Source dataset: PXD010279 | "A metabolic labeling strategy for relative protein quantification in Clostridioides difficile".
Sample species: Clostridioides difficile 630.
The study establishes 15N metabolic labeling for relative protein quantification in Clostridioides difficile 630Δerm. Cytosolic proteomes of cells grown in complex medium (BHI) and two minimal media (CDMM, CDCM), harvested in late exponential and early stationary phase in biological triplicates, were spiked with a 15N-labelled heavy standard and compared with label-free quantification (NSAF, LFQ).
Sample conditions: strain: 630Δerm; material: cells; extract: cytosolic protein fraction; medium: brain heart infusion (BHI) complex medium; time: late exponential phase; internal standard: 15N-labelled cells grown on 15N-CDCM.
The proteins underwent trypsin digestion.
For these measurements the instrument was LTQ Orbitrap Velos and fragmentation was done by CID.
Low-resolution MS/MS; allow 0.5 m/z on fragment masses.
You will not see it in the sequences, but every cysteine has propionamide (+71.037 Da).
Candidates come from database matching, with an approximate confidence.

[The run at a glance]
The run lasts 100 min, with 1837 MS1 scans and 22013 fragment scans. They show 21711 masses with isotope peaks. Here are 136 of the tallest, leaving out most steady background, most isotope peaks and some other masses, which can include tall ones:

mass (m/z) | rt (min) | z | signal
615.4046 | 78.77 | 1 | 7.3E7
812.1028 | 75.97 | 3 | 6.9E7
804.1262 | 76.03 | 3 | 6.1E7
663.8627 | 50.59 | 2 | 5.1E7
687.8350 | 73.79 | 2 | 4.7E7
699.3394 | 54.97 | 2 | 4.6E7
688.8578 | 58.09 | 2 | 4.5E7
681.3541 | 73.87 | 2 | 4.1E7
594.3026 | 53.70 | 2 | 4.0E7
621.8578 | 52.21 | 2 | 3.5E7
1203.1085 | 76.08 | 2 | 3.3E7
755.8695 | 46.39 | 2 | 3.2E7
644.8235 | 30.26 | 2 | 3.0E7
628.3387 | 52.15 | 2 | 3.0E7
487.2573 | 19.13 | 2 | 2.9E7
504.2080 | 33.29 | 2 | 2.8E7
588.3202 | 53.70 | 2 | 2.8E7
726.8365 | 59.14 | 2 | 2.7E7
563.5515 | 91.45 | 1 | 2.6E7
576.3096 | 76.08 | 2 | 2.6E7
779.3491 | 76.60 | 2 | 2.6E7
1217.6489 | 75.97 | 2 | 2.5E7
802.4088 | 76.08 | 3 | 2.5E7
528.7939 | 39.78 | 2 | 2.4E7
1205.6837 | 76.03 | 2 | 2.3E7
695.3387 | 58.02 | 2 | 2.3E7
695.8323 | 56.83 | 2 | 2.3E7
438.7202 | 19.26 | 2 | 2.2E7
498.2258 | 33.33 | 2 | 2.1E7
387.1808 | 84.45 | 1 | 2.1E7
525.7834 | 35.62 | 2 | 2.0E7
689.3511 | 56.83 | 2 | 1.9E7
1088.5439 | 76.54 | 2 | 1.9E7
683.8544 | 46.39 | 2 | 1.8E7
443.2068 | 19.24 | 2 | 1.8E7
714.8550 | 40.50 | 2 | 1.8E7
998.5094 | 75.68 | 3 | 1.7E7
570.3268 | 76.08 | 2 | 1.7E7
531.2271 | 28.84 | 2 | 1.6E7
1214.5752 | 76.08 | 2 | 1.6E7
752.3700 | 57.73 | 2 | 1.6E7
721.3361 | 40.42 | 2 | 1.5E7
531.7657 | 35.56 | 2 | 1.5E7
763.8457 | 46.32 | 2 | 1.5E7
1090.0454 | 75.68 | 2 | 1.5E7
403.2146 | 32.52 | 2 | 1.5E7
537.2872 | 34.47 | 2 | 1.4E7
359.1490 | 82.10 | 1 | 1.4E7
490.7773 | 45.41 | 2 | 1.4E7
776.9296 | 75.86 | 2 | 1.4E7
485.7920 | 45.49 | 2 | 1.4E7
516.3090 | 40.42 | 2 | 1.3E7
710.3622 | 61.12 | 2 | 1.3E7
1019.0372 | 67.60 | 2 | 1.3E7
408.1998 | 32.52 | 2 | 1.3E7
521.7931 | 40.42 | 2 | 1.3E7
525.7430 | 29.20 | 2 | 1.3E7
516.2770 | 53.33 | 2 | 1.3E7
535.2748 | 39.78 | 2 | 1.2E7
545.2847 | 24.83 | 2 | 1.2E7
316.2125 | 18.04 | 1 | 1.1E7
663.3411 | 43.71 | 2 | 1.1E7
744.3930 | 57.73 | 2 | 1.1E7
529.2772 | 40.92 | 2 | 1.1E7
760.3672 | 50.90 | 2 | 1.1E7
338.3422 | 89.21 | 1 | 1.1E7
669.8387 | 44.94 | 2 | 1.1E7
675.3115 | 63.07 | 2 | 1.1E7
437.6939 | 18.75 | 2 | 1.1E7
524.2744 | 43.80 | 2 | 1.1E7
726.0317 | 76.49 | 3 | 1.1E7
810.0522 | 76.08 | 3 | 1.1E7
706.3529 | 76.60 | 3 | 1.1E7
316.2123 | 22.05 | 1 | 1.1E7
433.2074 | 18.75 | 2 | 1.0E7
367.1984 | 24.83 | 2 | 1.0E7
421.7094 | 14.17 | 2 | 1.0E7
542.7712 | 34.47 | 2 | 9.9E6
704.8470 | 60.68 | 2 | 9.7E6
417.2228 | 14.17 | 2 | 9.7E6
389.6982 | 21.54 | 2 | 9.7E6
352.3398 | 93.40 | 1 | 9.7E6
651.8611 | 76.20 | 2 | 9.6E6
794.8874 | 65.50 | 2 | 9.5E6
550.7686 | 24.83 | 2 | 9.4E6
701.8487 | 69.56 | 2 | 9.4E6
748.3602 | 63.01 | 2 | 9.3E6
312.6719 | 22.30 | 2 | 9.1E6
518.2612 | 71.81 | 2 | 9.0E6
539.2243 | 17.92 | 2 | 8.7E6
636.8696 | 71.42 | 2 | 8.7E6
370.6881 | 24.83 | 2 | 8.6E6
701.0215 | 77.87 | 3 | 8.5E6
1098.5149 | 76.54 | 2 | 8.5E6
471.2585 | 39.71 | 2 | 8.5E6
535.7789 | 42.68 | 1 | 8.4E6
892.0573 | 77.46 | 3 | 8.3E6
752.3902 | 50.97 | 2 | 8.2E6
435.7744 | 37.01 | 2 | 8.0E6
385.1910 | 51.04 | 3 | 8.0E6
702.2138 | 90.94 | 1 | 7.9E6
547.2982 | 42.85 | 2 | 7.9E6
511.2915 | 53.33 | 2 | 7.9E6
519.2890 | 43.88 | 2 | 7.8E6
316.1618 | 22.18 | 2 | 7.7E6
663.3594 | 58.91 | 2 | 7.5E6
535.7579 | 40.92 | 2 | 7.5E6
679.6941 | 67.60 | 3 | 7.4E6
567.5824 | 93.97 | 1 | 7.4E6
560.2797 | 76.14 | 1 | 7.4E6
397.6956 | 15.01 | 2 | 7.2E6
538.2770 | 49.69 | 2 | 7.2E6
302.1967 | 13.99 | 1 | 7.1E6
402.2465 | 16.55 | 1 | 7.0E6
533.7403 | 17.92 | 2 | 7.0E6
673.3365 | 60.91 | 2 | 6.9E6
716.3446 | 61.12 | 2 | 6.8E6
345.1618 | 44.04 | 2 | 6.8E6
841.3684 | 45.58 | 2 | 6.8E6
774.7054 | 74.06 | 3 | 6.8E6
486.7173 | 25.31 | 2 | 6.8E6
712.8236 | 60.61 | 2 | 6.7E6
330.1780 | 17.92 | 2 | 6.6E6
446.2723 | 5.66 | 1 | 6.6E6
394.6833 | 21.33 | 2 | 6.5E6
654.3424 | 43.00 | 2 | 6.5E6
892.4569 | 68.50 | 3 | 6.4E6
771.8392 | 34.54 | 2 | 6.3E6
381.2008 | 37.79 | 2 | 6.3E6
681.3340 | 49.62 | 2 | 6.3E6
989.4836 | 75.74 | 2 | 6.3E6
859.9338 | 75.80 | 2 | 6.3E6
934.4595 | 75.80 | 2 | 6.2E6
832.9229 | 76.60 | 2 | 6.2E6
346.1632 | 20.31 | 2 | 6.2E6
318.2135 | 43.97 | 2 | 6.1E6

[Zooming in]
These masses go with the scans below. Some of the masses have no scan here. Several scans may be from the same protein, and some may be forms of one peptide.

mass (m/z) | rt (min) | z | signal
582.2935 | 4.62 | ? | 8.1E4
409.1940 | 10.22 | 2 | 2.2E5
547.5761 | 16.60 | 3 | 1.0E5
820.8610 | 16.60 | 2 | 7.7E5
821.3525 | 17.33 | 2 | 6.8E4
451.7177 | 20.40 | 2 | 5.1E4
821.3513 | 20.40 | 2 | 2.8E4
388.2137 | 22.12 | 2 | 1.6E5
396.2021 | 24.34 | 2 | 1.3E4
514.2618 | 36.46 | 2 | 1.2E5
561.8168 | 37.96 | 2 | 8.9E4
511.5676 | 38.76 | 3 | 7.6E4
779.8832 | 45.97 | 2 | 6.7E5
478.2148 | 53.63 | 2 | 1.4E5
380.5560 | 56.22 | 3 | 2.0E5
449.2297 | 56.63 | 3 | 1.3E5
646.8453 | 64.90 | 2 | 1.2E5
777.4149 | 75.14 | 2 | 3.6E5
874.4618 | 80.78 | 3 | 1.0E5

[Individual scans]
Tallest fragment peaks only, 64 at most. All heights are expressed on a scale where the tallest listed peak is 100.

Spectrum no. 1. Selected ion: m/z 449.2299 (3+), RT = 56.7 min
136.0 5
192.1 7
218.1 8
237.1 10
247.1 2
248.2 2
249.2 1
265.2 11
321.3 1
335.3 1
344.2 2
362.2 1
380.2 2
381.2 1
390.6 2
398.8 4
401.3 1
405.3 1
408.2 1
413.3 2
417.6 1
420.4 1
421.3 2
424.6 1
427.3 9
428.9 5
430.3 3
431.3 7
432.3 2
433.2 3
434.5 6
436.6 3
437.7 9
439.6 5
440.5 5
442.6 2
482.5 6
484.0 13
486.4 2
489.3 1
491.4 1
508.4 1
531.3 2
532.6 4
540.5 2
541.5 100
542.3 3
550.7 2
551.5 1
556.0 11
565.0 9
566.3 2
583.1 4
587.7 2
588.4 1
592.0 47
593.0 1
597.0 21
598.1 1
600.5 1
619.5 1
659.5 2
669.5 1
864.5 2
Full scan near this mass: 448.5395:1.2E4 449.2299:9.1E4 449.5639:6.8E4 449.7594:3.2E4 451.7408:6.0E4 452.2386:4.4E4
Peaks accounted for:
y(2)+: 218.1
a(2)+: 237.1
b(2)+: 265.2
b(3)+: 380.2
y(7)++: 398.8
y(9)++: 484.0
y(5)+: 531.3
y(10)++: 541.5
b(10)-H2O++: 556.0
b(10)++: 565.0
y(11)++: 592.0
y(6)+: 659.5
Call: YTDGLHQAIEAK - 99%
From: Protein translocase subunit SecA 2 (secA2, Q183M9)

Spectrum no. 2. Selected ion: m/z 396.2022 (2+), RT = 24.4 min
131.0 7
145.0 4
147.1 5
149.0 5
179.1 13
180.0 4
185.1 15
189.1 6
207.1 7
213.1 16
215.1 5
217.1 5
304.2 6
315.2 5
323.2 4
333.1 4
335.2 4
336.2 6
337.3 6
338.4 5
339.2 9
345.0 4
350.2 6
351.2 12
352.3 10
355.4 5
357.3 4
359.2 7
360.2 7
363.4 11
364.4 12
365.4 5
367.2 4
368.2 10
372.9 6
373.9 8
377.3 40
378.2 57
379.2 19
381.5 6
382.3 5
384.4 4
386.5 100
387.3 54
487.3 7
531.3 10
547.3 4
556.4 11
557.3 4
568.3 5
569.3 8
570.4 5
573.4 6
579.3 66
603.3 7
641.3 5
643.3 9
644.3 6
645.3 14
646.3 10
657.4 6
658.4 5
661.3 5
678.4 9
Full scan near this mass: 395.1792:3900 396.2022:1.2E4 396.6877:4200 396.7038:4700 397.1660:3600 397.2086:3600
Peaks accounted for:
y(1)+: 147.1
a(2)+: 185.1
b(2)+: 213.1
y(3)+: 333.1
y(5)+: 579.3
b(6)+: 645.3
y(6)-NH3+: 661.3
y(6)+: 678.4
Call: IVDMEGK - 25%
From: Class III stress response-related ATPase, AAA+ superfamily (clpC, Q18CA9), if the peptide is right

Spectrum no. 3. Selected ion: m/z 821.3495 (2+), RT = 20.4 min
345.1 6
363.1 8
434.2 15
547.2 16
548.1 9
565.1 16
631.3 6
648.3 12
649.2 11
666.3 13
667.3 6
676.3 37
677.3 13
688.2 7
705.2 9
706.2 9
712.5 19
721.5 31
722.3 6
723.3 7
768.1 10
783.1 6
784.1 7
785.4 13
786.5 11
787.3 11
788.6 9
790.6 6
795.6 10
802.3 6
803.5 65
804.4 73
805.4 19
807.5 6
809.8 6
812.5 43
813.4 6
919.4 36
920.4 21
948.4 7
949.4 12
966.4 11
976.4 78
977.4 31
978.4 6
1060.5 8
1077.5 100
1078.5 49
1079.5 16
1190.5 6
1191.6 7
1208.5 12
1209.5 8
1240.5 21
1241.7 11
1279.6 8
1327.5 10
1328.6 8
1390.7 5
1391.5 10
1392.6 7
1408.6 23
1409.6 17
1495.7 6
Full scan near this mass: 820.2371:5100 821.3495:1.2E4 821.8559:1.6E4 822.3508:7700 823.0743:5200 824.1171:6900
Peaks accounted for:
y(3)-H2O+: 345.1
y(3)+: 363.1
y(4)+: 434.2
b(5)-H2O+: 547.2
b(5)+: 565.1
b(6)-H2O+: 648.3
b(6)+: 666.3
b(6)+ 13C: 667.3
y(6)+: 676.3
y(6)+ 13C: 677.3
b(7)-H2O+: 705.2
b(7)-NH3+: 706.2
y(13)-H2O++: 712.5
y(13)++: 721.5
b(7)+: 723.3
y(7)-NH3+: 787.3
y(7)+: 804.4
y(7)+ 13C: 805.4
precursor-H2O++: 812.5
y(8)+: 919.4
y(8)+ 13C: 920.4
b(9)-H2O+: 948.4
b(9)-NH3+: 949.4
b(9)+: 966.4
y(9)+: 976.4
y(9)+ 13C: 977.4
y(10)-NH3+: 1060.5
y(10)+: 1077.5
y(10)+ 13C: 1078.5
b(11)-H2O+: 1190.5
b(11)+: 1208.5
b(11)+ 13C: 1209.5
y(11)+: 1240.5
y(11)+ 13C: 1241.7
b(12)+: 1279.6
y(12)+: 1327.5
y(12)+ 13C: 1328.6
b(13)-H2O+: 1390.7
b(13)-NH3+: 1391.5
b(13)-NH3+ 13C: 1392.6
b(13)+: 1408.6
b(13)+ 13C: 1409.6
b(14)+: 1495.7
Call: AENSYTGN[Deamidated]QNQAESK - 75%; AENSYTGNQ[Deamidated]NQAESK - 15%; AENSYTGNQNQ[Deamidated]AESK - 5%
The site of the modification is ambiguous.
From: Class III stress response-related ATPase, AAA+ superfamily (clpC, Q18CA9)

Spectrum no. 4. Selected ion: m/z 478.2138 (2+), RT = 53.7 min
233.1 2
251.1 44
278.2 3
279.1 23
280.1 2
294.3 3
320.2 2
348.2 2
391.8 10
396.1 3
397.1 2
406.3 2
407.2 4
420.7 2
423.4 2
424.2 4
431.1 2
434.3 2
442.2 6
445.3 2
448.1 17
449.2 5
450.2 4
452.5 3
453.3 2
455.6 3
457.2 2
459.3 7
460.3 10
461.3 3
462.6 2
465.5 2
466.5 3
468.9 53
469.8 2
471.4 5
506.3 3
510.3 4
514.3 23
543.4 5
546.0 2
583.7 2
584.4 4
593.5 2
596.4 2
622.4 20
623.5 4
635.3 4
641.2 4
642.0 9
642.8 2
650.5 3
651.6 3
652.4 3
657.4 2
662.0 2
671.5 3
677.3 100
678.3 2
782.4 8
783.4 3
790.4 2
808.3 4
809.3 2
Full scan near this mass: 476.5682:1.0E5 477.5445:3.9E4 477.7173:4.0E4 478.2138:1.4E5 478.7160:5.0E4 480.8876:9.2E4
Peaks accounted for:
a(2)+: 251.1
b(2)+: 279.1
y(2)+: 294.3
b(3)-H2O+: 424.2
b(3)+: 442.2
y(3)+: 457.2
precursor-H2O++: 468.9
y(4)+: 514.3
y(5)+: 677.3
y(5)+ 13C: 678.3
Call: DYYGYFK - 99%
From: Protein translocase subunit SecA 2 (secA2, Q183M9)

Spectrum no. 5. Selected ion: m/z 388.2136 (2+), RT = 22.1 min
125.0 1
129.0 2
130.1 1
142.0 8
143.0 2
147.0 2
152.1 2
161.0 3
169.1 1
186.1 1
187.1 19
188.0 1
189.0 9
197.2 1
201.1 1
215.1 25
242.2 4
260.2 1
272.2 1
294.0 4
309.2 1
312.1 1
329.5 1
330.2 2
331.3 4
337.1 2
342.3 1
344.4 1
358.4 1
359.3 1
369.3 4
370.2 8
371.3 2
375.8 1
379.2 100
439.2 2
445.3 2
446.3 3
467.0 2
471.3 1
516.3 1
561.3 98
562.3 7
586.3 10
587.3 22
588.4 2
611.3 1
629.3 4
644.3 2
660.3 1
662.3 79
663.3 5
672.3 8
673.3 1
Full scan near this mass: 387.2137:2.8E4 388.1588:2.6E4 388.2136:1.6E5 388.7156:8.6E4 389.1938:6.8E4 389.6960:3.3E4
Peaks accounted for:
y(1)-H2O+: 129.0
y(1)+: 147.0
a(2)+: 187.1
b(2)+: 215.1
y(2)-H2O+: 242.2
y(3)+: 331.3
precursor-H2O++: 379.2
b(4)+: 445.3
y(4)+: 446.3
y(5)+: 561.3
y(5)+ 13C: 562.3
b(6)+: 629.3
y(6)-H2O+: 644.3
y(6)+: 662.3
y(6)+ 13C: 663.3
Call: ITDDAIK - 99%
From: Class III stress response-related ATPase, AAA+ superfamily (clpC, Q18CA9)

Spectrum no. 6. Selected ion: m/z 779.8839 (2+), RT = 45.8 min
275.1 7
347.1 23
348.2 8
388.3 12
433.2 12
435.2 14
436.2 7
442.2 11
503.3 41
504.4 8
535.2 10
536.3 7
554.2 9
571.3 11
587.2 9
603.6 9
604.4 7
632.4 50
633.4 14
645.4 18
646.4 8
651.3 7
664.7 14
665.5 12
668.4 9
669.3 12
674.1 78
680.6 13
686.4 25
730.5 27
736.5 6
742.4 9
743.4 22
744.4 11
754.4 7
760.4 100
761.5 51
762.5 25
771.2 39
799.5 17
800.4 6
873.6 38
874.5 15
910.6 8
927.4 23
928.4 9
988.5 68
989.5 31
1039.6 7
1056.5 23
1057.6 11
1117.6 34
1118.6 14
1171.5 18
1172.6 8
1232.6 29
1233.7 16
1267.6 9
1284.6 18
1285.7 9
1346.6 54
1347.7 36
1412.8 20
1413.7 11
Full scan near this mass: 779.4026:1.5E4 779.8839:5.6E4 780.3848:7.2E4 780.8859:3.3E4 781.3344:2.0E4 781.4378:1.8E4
Peaks accounted for:
y(2)+: 275.1
y(3)+: 388.3
b(4)+: 442.2
y(4)+: 503.3
y(4)+ 13C: 504.4
b(5)-NH3+: 554.2
b(5)+: 571.3
y(5)+: 632.4
y(5)+ 13C: 633.4
b(6)-H2O+: 668.4
b(6)-NH3+: 669.3
y(11)++: 674.1
b(6)+: 686.4
y(12)++: 730.5
y(6)-H2O+: 742.4
y(6)-NH3+: 743.4
y(6)-NH3+ 13C: 744.4
y(6)+: 760.4
y(6)+ 13C: 761.5
precursor-H2O++: 771.2
b(7)+: 799.5
b(7)+ 13C: 800.4
y(7)+: 873.6
y(7)+ 13C: 874.5
b(8)-NH3+: 910.6
b(8)+: 927.4
b(8)+ 13C: 928.4
y(8)+: 988.5
y(8)+ 13C: 989.5
b(9)-NH3+: 1039.6
b(9)+: 1056.5
b(9)+ 13C: 1057.6
y(9)+: 1117.6
y(9)+ 13C: 1118.6
b(10)+: 1171.5
b(10)+ 13C: 1172.6
y(10)+: 1232.6
y(10)+ 13C: 1233.7
b(11)-NH3+: 1267.6
b(11)+: 1284.6
b(11)+ 13C: 1285.7
y(11)+: 1346.6
y(11)+ 13C: 1347.7
b(12)+: 1412.8
b(12)+ 13C: 1413.7
Call: VLNDEDIQEDIQK - 99%
From: Protein translocase subunit SecA 2 (secA2, Q183M9)

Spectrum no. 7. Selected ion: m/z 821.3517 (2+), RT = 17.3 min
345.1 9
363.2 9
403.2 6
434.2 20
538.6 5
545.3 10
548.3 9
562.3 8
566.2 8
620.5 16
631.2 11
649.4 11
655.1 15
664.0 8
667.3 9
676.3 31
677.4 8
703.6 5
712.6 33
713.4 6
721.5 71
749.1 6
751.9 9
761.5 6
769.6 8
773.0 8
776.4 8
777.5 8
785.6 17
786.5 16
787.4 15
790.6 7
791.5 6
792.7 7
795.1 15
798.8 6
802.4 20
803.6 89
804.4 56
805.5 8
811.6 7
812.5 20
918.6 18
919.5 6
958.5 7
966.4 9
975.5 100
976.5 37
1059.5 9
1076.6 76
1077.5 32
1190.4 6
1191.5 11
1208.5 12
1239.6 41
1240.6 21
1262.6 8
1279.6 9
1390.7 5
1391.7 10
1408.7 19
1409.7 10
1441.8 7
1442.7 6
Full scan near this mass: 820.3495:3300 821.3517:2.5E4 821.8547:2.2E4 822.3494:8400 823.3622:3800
Peaks accounted for:
y(3)+: 363.2
b(4)+: 403.2
y(4)+: 434.2
y(5)-NH3+: 545.3
b(5)-H2O+: 548.3
y(5)+: 562.3
b(5)+: 566.2
y(11)++: 620.5
b(6)-H2O+: 649.4
y(12)-H2O++: 655.1
y(12)++: 664.0
b(6)+: 667.3
y(6)+: 676.3
y(6)+ 13C: 677.4
y(13)-H2O++: 712.6
y(13)++: 721.5
y(7)+: 804.4
y(7)+ 13C: 805.5
precursor-H2O++: 812.5
y(8)+: 918.6
y(8)+ 13C: 919.5
y(9)-NH3+: 958.5
b(9)+: 966.4
y(9)+: 975.5
y(9)+ 13C: 976.5
y(10)-NH3+: 1059.5
y(10)+: 1076.6
y(10)+ 13C: 1077.5
b(11)-H2O+: 1190.4
b(11)-NH3+: 1191.5
b(11)+: 1208.5
y(11)+: 1239.6
y(11)+ 13C: 1240.6
b(12)-NH3+: 1262.6
b(12)+: 1279.6
b(13)-H2O+: 1390.7
b(13)+: 1408.7
b(13)+ 13C: 1409.7
y(13)+: 1441.8
y(13)+ 13C: 1442.7
Call: AEN[Deamidated]SYTGNQNQAESK - 95%
From: Class III stress response-related ATPase, AAA+ superfamily (clpC, Q18CA9)

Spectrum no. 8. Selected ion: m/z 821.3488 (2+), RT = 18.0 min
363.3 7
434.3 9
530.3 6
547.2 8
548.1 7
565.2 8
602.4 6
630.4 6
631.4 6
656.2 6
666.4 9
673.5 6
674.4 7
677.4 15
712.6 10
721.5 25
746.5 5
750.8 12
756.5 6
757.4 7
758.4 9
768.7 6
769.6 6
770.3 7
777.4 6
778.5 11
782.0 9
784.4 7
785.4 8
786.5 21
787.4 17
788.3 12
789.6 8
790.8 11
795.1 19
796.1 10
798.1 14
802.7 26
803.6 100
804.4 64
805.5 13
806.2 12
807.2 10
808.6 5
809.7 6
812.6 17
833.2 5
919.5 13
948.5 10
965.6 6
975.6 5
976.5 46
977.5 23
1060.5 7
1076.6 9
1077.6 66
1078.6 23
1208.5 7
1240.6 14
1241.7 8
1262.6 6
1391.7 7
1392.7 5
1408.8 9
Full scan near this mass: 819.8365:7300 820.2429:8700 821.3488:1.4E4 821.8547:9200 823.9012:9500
The same precursor as scan 7. A modification may sit on another residue here, which would move the fragments between the two sites. Recurring here: that scan's b(11)+, y(3)+, y(4)+ and y(13)++.
Peaks accounted for:
y(3)+: 363.3
y(4)+: 434.3
y(10)-H2O++: 530.3
b(5)-H2O+: 547.2
b(5)+: 565.2
b(6)+: 666.4
y(6)+: 677.4
y(13)-H2O++: 712.6
y(13)++: 721.5
y(7)+: 805.5
precursor-H2O++: 812.6
y(8)+: 919.5
b(9)-NH3+: 948.5
b(9)+: 965.6
y(9)+: 976.5
y(9)+ 13C: 977.5
y(10)-NH3+: 1060.5
y(10)+: 1077.6
y(10)+ 13C: 1078.6
b(11)+: 1208.5
y(11)+: 1240.6
y(11)+ 13C: 1241.7
b(12)-NH3+: 1262.6
b(13)-NH3+: 1391.7
b(13)-NH3+ 13C: 1392.7
Call: AENSYTGNQN[Deamidated]QAESK - 70%; AENSYTGNQNQ[Deamidated]AESK - 25%
The site of the modification is ambiguous.
From: Class III stress response-related ATPase, AAA+ superfamily (clpC, Q18CA9)

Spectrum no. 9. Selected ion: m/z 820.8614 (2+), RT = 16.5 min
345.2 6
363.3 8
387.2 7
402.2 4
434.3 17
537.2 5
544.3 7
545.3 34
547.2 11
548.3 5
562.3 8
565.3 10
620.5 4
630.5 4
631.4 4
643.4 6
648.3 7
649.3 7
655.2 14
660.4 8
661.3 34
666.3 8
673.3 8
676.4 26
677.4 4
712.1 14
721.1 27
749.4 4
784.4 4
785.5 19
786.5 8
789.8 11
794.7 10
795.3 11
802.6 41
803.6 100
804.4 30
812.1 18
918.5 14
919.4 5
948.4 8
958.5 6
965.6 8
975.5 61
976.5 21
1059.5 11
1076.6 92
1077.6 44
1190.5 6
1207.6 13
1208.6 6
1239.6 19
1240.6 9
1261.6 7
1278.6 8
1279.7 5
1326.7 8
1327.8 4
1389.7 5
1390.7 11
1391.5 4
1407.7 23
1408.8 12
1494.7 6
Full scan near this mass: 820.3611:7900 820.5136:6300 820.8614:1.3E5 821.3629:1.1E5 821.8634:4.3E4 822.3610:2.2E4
Compared with scan 7, this peptide measures about 0.98 Da lighter. Recurring here: scan 7's y(6)+, y(7)+, y(8)+, y(9)+, y(10)+, y(11)+, y(11)++ and y(13)++.
Peaks accounted for:
y(3)-H2O+: 345.2
y(3)+: 363.3
b(4)+: 402.2
y(4)+: 434.3
a(5)+: 537.2
y(5)-H2O+: 544.3
y(5)-NH3+: 545.3
b(5)-H2O+: 547.2
y(5)+: 562.3
b(5)+: 565.3
y(11)++: 620.5
b(6)-H2O+: 648.3
b(6)+: 666.3
y(6)+: 676.4
y(6)+ 13C: 677.4
y(13)-H2O++: 712.1
y(13)++: 721.1
y(14)++: 785.5
y(7)+: 804.4
precursor-H2O++: 812.1
y(8)+: 918.5
y(8)+ 13C: 919.4
b(9)-NH3+: 948.4
y(9)-NH3+: 958.5
b(9)+: 965.6
y(9)+: 975.5
y(9)+ 13C: 976.5
y(10)-NH3+: 1059.5
y(10)+: 1076.6
y(10)+ 13C: 1077.6
b(11)-NH3+: 1190.5
b(11)+: 1207.6
b(11)+ 13C: 1208.6
y(11)+: 1239.6
y(11)+ 13C: 1240.6
b(12)-NH3+: 1261.6
b(12)+: 1278.6
b(12)+ 13C: 1279.7
y(12)+: 1326.7
y(12)+ 13C: 1327.8
b(13)-H2O+: 1389.7
b(13)-NH3+: 1390.7
b(13)-NH3+ 13C: 1391.5
b(13)+: 1407.7
b(13)+ 13C: 1408.8
b(14)+: 1494.7
Call: AENSYTGNQNQAESK - 99%
From: Class III stress response-related ATPase, AAA+ superfamily (clpC, Q18CA9)

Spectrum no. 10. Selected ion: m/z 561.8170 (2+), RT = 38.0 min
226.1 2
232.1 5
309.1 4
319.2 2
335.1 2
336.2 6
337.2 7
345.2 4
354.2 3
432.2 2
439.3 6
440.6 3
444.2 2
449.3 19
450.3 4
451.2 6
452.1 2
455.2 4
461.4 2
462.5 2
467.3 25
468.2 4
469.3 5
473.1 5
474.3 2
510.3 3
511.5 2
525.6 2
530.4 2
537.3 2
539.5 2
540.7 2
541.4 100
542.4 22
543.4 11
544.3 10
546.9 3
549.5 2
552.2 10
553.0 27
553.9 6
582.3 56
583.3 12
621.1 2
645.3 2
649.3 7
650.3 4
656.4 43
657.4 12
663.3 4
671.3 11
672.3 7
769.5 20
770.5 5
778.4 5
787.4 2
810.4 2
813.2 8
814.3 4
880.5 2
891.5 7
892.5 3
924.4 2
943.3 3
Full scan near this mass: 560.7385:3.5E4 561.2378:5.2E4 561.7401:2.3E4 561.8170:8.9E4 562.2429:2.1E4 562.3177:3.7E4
Peaks accounted for:
b(2)+: 226.1
y(2)+: 232.1
b(3)-H2O+: 336.2
b(3)-NH3+: 337.2
y(3)+: 345.2
b(3)+: 354.2
a(4)+: 439.3
y(4)+: 444.2
b(4)-H2O+: 449.3
b(4)+: 467.3
b(4)+ 13C: 468.2
y(5)+: 541.4
y(5)+ 13C: 542.4
precursor-H2O++: 553.0
b(5)+: 582.3
b(5)+ 13C: 583.3
y(6)+: 656.4
y(6)+ 13C: 657.4
y(7)+: 769.5
y(7)+ 13C: 770.5
b(7)+: 778.4
b(8)+: 891.5
b(8)+ 13C: 892.5
Call: [Gln->pyro-Glu]-QNKIDPVIGR - 99%
From: Class III stress response-related ATPase, AAA+ superfamily (clpC, Q18CA9)

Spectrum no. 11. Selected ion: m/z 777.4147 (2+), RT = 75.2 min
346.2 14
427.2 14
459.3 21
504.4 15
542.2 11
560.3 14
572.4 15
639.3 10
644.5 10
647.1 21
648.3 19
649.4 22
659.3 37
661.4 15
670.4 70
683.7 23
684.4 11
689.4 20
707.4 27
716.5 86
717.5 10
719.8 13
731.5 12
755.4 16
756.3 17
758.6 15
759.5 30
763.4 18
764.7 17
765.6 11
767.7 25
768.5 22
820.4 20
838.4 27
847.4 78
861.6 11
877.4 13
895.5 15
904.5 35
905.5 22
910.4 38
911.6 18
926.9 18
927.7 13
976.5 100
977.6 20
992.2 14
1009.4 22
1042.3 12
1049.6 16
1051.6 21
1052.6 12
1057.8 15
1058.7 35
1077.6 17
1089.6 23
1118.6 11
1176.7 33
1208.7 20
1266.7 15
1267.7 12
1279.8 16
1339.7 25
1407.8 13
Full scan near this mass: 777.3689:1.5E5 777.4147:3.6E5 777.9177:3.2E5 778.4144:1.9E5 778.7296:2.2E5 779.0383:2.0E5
Peaks accounted for:
y(4)+: 346.2
y(5)+: 459.3
b(5)-H2O+: 560.3
y(6)+: 572.4
y(7)+: 659.3
y(13)++: 670.4
b(6)-H2O+: 689.4
b(6)+: 707.4
y(8)+: 716.5
y(8)+ 13C: 717.5
b(7)-H2O+: 820.4
b(7)+: 838.4
y(9)+: 847.4
b(8)-H2O+: 877.4
b(8)+: 895.5
y(10)+: 976.5
y(10)+ 13C: 977.6
b(10)-H2O+: 1077.6
y(11)+: 1089.6
y(12)+: 1176.7
b(11)+: 1208.7
b(12)+: 1279.8
y(13)+: 1339.7
b(14)+: 1407.8
Call: TLYSLEMGSLLAGAK - 99%
From: Class III stress response-related ATPase, AAA+ superfamily (clpC, Q18CA9)

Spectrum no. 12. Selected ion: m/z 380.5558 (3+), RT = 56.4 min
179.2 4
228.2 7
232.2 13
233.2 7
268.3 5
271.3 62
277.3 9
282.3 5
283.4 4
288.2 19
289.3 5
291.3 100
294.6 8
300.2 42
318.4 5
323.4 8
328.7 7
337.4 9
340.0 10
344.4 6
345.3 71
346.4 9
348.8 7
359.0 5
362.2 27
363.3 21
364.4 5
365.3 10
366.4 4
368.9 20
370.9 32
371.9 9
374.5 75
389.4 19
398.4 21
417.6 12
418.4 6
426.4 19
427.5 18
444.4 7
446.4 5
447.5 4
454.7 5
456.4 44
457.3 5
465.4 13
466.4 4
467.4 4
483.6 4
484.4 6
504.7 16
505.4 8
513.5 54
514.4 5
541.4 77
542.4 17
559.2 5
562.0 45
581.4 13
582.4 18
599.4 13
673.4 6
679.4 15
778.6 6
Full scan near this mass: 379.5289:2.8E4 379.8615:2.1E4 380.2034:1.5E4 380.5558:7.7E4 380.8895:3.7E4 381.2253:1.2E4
Against scan 10, the neutral mass is about 17.03 Da heavier. The peaks in common include scan 10's y(2)+, y(3)+, y(4)+ and y(5)+. Shifted by that mass: scan 10's b(4)+ to 484.4, b(5)+ to 599.4.
Peaks accounted for:
y(2)+: 232.2
y(5)++: 271.3
b(5)-H2O++: 291.3
b(5)++ or y(8)+++: 300.2
y(6)++: 328.7
y(3)+: 345.3
b(6)++: 348.8
b(7)-H2O++: 389.4
b(7)++: 398.4
y(4)-H2O+: 426.4
y(4)+: 444.4
b(4)+: 484.4
y(5)+: 541.4
y(5)+ 13C: 542.4
b(5)+: 599.4
Call: QNKIDPVIGR - 99%
From: Class III stress response-related ATPase, AAA+ superfamily (clpC, Q18CA9)

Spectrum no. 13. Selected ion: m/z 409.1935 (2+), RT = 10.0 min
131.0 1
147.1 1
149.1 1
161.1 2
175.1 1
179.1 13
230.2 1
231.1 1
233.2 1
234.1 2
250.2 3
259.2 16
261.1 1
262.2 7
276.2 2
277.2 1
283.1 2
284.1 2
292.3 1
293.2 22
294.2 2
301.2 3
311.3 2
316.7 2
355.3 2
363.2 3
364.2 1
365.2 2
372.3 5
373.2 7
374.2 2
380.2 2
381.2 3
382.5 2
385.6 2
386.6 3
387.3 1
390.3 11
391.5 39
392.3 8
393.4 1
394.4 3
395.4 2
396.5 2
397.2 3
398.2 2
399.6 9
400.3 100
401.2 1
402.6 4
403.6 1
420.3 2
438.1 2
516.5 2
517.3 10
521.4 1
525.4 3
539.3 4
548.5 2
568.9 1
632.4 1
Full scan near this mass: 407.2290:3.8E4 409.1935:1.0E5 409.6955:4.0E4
Peaks accounted for:
y(5)++: 259.2
y(2)+: 262.2
b(3)-NH3+: 284.1
b(3)+: 301.2
y(3)+: 363.2
b(4)-NH3+: 381.2
precursor-H2O++: 400.3
y(4)+: 420.3
y(5)+: 517.3
b(6)-NH3+: 539.3
Call: QGDPGTSR - 99%
From: Protein translocase subunit SecA 2 (secA2, Q183M9)

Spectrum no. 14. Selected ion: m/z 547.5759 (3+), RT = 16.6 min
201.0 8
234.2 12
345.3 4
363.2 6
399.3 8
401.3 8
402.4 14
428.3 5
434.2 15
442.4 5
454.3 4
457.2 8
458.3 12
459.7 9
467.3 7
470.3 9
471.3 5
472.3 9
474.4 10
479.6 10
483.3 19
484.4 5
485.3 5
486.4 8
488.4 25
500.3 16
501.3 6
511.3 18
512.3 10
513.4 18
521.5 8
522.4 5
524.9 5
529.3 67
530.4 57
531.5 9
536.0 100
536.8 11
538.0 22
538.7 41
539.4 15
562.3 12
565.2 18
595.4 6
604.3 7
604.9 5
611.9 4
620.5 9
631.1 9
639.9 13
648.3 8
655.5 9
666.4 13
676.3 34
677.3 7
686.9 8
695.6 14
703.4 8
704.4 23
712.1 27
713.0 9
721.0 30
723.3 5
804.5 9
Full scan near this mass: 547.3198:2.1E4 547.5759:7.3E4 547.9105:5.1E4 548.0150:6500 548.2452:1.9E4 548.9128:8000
The same neutral mass as scan 9, at another charge and at about the same time. Shared peaks include scan 9's b(6)+, y(3)+, y(4)+, y(5)+, y(6)+, y(7)+, y(11)++ and y(13)++.
Peaks accounted for:
b(2)+: 201.0
y(2)+: 234.2
y(3)-H2O+: 345.3
y(3)+: 363.2
y(4)+: 434.2
y(8)++: 459.7
b(9)-H2O++: 474.4
b(9)++: 483.3
y(9)++: 488.4
y(10)++: 538.7
y(5)+: 562.3
b(5)+: 565.2
b(11)-H2O++: 595.4
b(11)++: 604.3
y(11)++: 620.5
b(12)++: 639.9
b(6)-H2O+: 648.3
b(6)+: 666.4
y(6)+: 676.3
y(6)+ 13C: 677.3
b(13)++: 704.4
y(13)++: 721.0
b(7)+: 723.3
y(7)+: 804.5
Call: AENSYTGNQNQAESK - 99%
From: Class III stress response-related ATPase, AAA+ superfamily (clpC, Q18CA9)

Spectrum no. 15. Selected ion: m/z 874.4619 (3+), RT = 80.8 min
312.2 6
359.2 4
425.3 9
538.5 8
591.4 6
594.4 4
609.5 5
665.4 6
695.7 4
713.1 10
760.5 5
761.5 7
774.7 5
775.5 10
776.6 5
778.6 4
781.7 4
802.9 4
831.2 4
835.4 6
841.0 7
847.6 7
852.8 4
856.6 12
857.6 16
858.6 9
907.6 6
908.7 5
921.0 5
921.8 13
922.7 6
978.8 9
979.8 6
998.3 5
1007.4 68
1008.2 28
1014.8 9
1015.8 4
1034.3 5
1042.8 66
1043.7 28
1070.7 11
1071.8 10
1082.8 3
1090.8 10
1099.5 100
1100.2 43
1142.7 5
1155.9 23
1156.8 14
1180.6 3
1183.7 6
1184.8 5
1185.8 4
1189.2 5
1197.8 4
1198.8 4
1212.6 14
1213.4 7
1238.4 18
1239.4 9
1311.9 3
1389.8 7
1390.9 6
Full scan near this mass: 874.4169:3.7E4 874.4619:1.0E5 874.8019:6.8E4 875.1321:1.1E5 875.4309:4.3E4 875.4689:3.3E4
Peaks accounted for:
b(3)+: 312.2
b(4)+: 425.3
b(5)+: 538.5
b(6)-H2O+: 591.4
y(5)+: 594.4
b(6)+: 609.5
y(6)+: 665.4
y(12)++: 713.1
y(7)-H2O+: 760.5
y(7)+: 778.6
b(8)+: 781.7
y(8)+: 907.6
y(16)++: 921.0
y(17)++: 978.8
y(18)++: 1007.4
b(19)++: 1014.8
y(19)++: 1042.8
y(9)+: 1070.7
y(20)++: 1099.5
y(21)++: 1155.9
y(10)+: 1183.7
y(10)+ 13C: 1184.8
b(12)+: 1197.8
y(22)++: 1212.6
b(23)++: 1238.4
y(11)+: 1311.9
Call: TPLIIAGDGDEDLKLYELANSFVK - 99%
From: Protein translocase subunit SecA 2 (secA2, Q183M9)

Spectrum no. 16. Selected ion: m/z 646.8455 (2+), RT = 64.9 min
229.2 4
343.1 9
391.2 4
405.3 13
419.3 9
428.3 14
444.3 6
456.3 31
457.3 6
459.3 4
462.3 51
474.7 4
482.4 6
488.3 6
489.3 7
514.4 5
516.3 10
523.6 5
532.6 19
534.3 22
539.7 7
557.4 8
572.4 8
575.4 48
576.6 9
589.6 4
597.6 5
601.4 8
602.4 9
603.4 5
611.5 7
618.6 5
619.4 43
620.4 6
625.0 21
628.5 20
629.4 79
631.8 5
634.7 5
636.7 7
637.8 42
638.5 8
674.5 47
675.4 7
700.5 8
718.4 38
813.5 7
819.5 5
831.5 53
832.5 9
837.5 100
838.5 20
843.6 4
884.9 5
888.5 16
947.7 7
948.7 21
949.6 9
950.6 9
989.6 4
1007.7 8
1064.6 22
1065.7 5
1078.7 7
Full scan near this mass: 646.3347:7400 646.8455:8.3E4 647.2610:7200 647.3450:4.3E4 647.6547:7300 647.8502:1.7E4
Peaks accounted for:
b(2)+: 229.2
b(4)+: 343.1
y(3)+: 405.3
y(7)++: 419.3
a(5)+: 428.3
y(4)-H2O+: 444.3
b(5)+: 456.3
b(5)+ 13C: 457.3
y(4)+: 462.3
y(5)-H2O+: 557.4
y(5)+: 575.4
y(5)+ 13C: 576.6
y(11)++: 589.6
b(6)-H2O+: 601.4
b(6)+: 619.4
b(6)+ 13C: 620.4
precursor-H2O++: 637.8
y(6)+: 674.5
y(6)+ 13C: 675.4
b(7)-H2O+: 700.5
b(7)+: 718.4
b(8)-H2O+: 813.5
y(7)-H2O+: 819.5
b(8)+: 831.5
b(8)+ 13C: 832.5
y(7)+: 837.5
y(7)+ 13C: 838.5
b(9)+: 888.5
y(8)+: 950.6
y(9)+: 1007.7
y(10)+: 1064.6
y(10)+ 13C: 1065.7
Call: DLGGLYVIGTER - 70%; DIGGLYVIGTER - 25%
These differ only by I and L, which have the same mass.
From: Protein translocase subunit SecA 2 (secA2, Q183M9)

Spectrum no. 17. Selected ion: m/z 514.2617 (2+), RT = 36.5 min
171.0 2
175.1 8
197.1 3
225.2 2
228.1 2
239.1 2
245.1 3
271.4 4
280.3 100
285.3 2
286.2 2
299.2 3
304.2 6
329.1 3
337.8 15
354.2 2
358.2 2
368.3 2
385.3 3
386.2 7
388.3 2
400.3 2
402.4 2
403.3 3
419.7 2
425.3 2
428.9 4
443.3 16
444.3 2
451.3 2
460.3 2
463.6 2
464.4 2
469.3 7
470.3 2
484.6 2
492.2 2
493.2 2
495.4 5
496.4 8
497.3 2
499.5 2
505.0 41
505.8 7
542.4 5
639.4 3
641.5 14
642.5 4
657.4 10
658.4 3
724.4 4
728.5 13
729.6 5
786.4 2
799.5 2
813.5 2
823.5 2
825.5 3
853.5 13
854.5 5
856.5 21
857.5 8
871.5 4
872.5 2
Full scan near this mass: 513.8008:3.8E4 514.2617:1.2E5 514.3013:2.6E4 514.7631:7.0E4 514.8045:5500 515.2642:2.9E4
Peaks accounted for:
y(1)+: 175.1
a(2)+: 197.1
b(2)+: 225.2
y(4)++: 280.3
y(2)+: 304.2
y(5)++: 337.8
b(3)+: 354.2
y(3)-NH3+: 443.3
y(3)-NH3+ 13C: 444.3
y(3)+: 460.3
b(4)+: 469.3
b(4)+ 13C: 470.3
precursor-H2O++: 505.0
y(4)-NH3+: 542.4
y(5)-NH3+: 657.4
y(5)-NH3+ 13C: 658.4
b(6)+: 724.4
a(7)+: 825.5
b(7)+: 853.5
b(7)+ 13C: 854.5
Call: [Gln->pyro-Glu]-QLEDVRER - 90%
From: Class III stress response-related ATPase, AAA+ superfamily (clpC, Q18CA9)

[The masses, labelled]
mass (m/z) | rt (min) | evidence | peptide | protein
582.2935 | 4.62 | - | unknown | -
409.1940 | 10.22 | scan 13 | QGDPGTSR | secA2
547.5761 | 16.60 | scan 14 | AENSYTGNQNQAESK | clpC
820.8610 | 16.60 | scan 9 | AENSYTGNQNQAESK | clpC
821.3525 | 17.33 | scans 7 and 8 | AEN[Deamidated]SYTGNQNQAESK | clpC
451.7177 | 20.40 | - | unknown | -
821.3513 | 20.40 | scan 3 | AENSYTGN[Deamidated]QNQAESK (site uncertain) | clpC
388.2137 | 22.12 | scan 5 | ITDDAIK | clpC
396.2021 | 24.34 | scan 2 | IVDMEGK (only a guess) | clpC, if the peptide is right
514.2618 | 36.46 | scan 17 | [Gln->pyro-Glu]-QLEDVRER | clpC
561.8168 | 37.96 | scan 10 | [Gln->pyro-Glu]-QNKIDPVIGR | clpC
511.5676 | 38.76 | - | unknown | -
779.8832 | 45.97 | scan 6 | VLNDEDIQEDIQK | secA2
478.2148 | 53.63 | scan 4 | DYYGYFK | secA2
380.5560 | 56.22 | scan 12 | QNKIDPVIGR | clpC
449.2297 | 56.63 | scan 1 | YTDGLHQAIEAK | secA2
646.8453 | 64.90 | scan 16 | DLGGLYVIGTER (I or L uncertain) | secA2
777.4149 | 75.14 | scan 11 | TLYSLEMGSLLAGAK | clpC
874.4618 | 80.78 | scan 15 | TPLIIAGDGDEDLKLYELANSFVK | secA2

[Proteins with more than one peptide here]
- Scans 1, 4, 6, 13, 15 and 16: 6 peptides of Protein translocase subunit SecA 2 (secA2, Q183M9). These scans cover residues 219-242, 328-339, 507-518, 535-542, 623-635 and 655-661 of its 781 residues.
- Scans 3, 5, 7, 8, 9, 10, 11, 12, 14 and 17: 5 peptides of Class III stress response-related ATPase, AAA+ superfamily (clpC, Q18CA9). These scans cover residues 152-166, 181-190, 243-257, 372-378 and 458-465 of its 815 residues. Scan 2 may belong here too.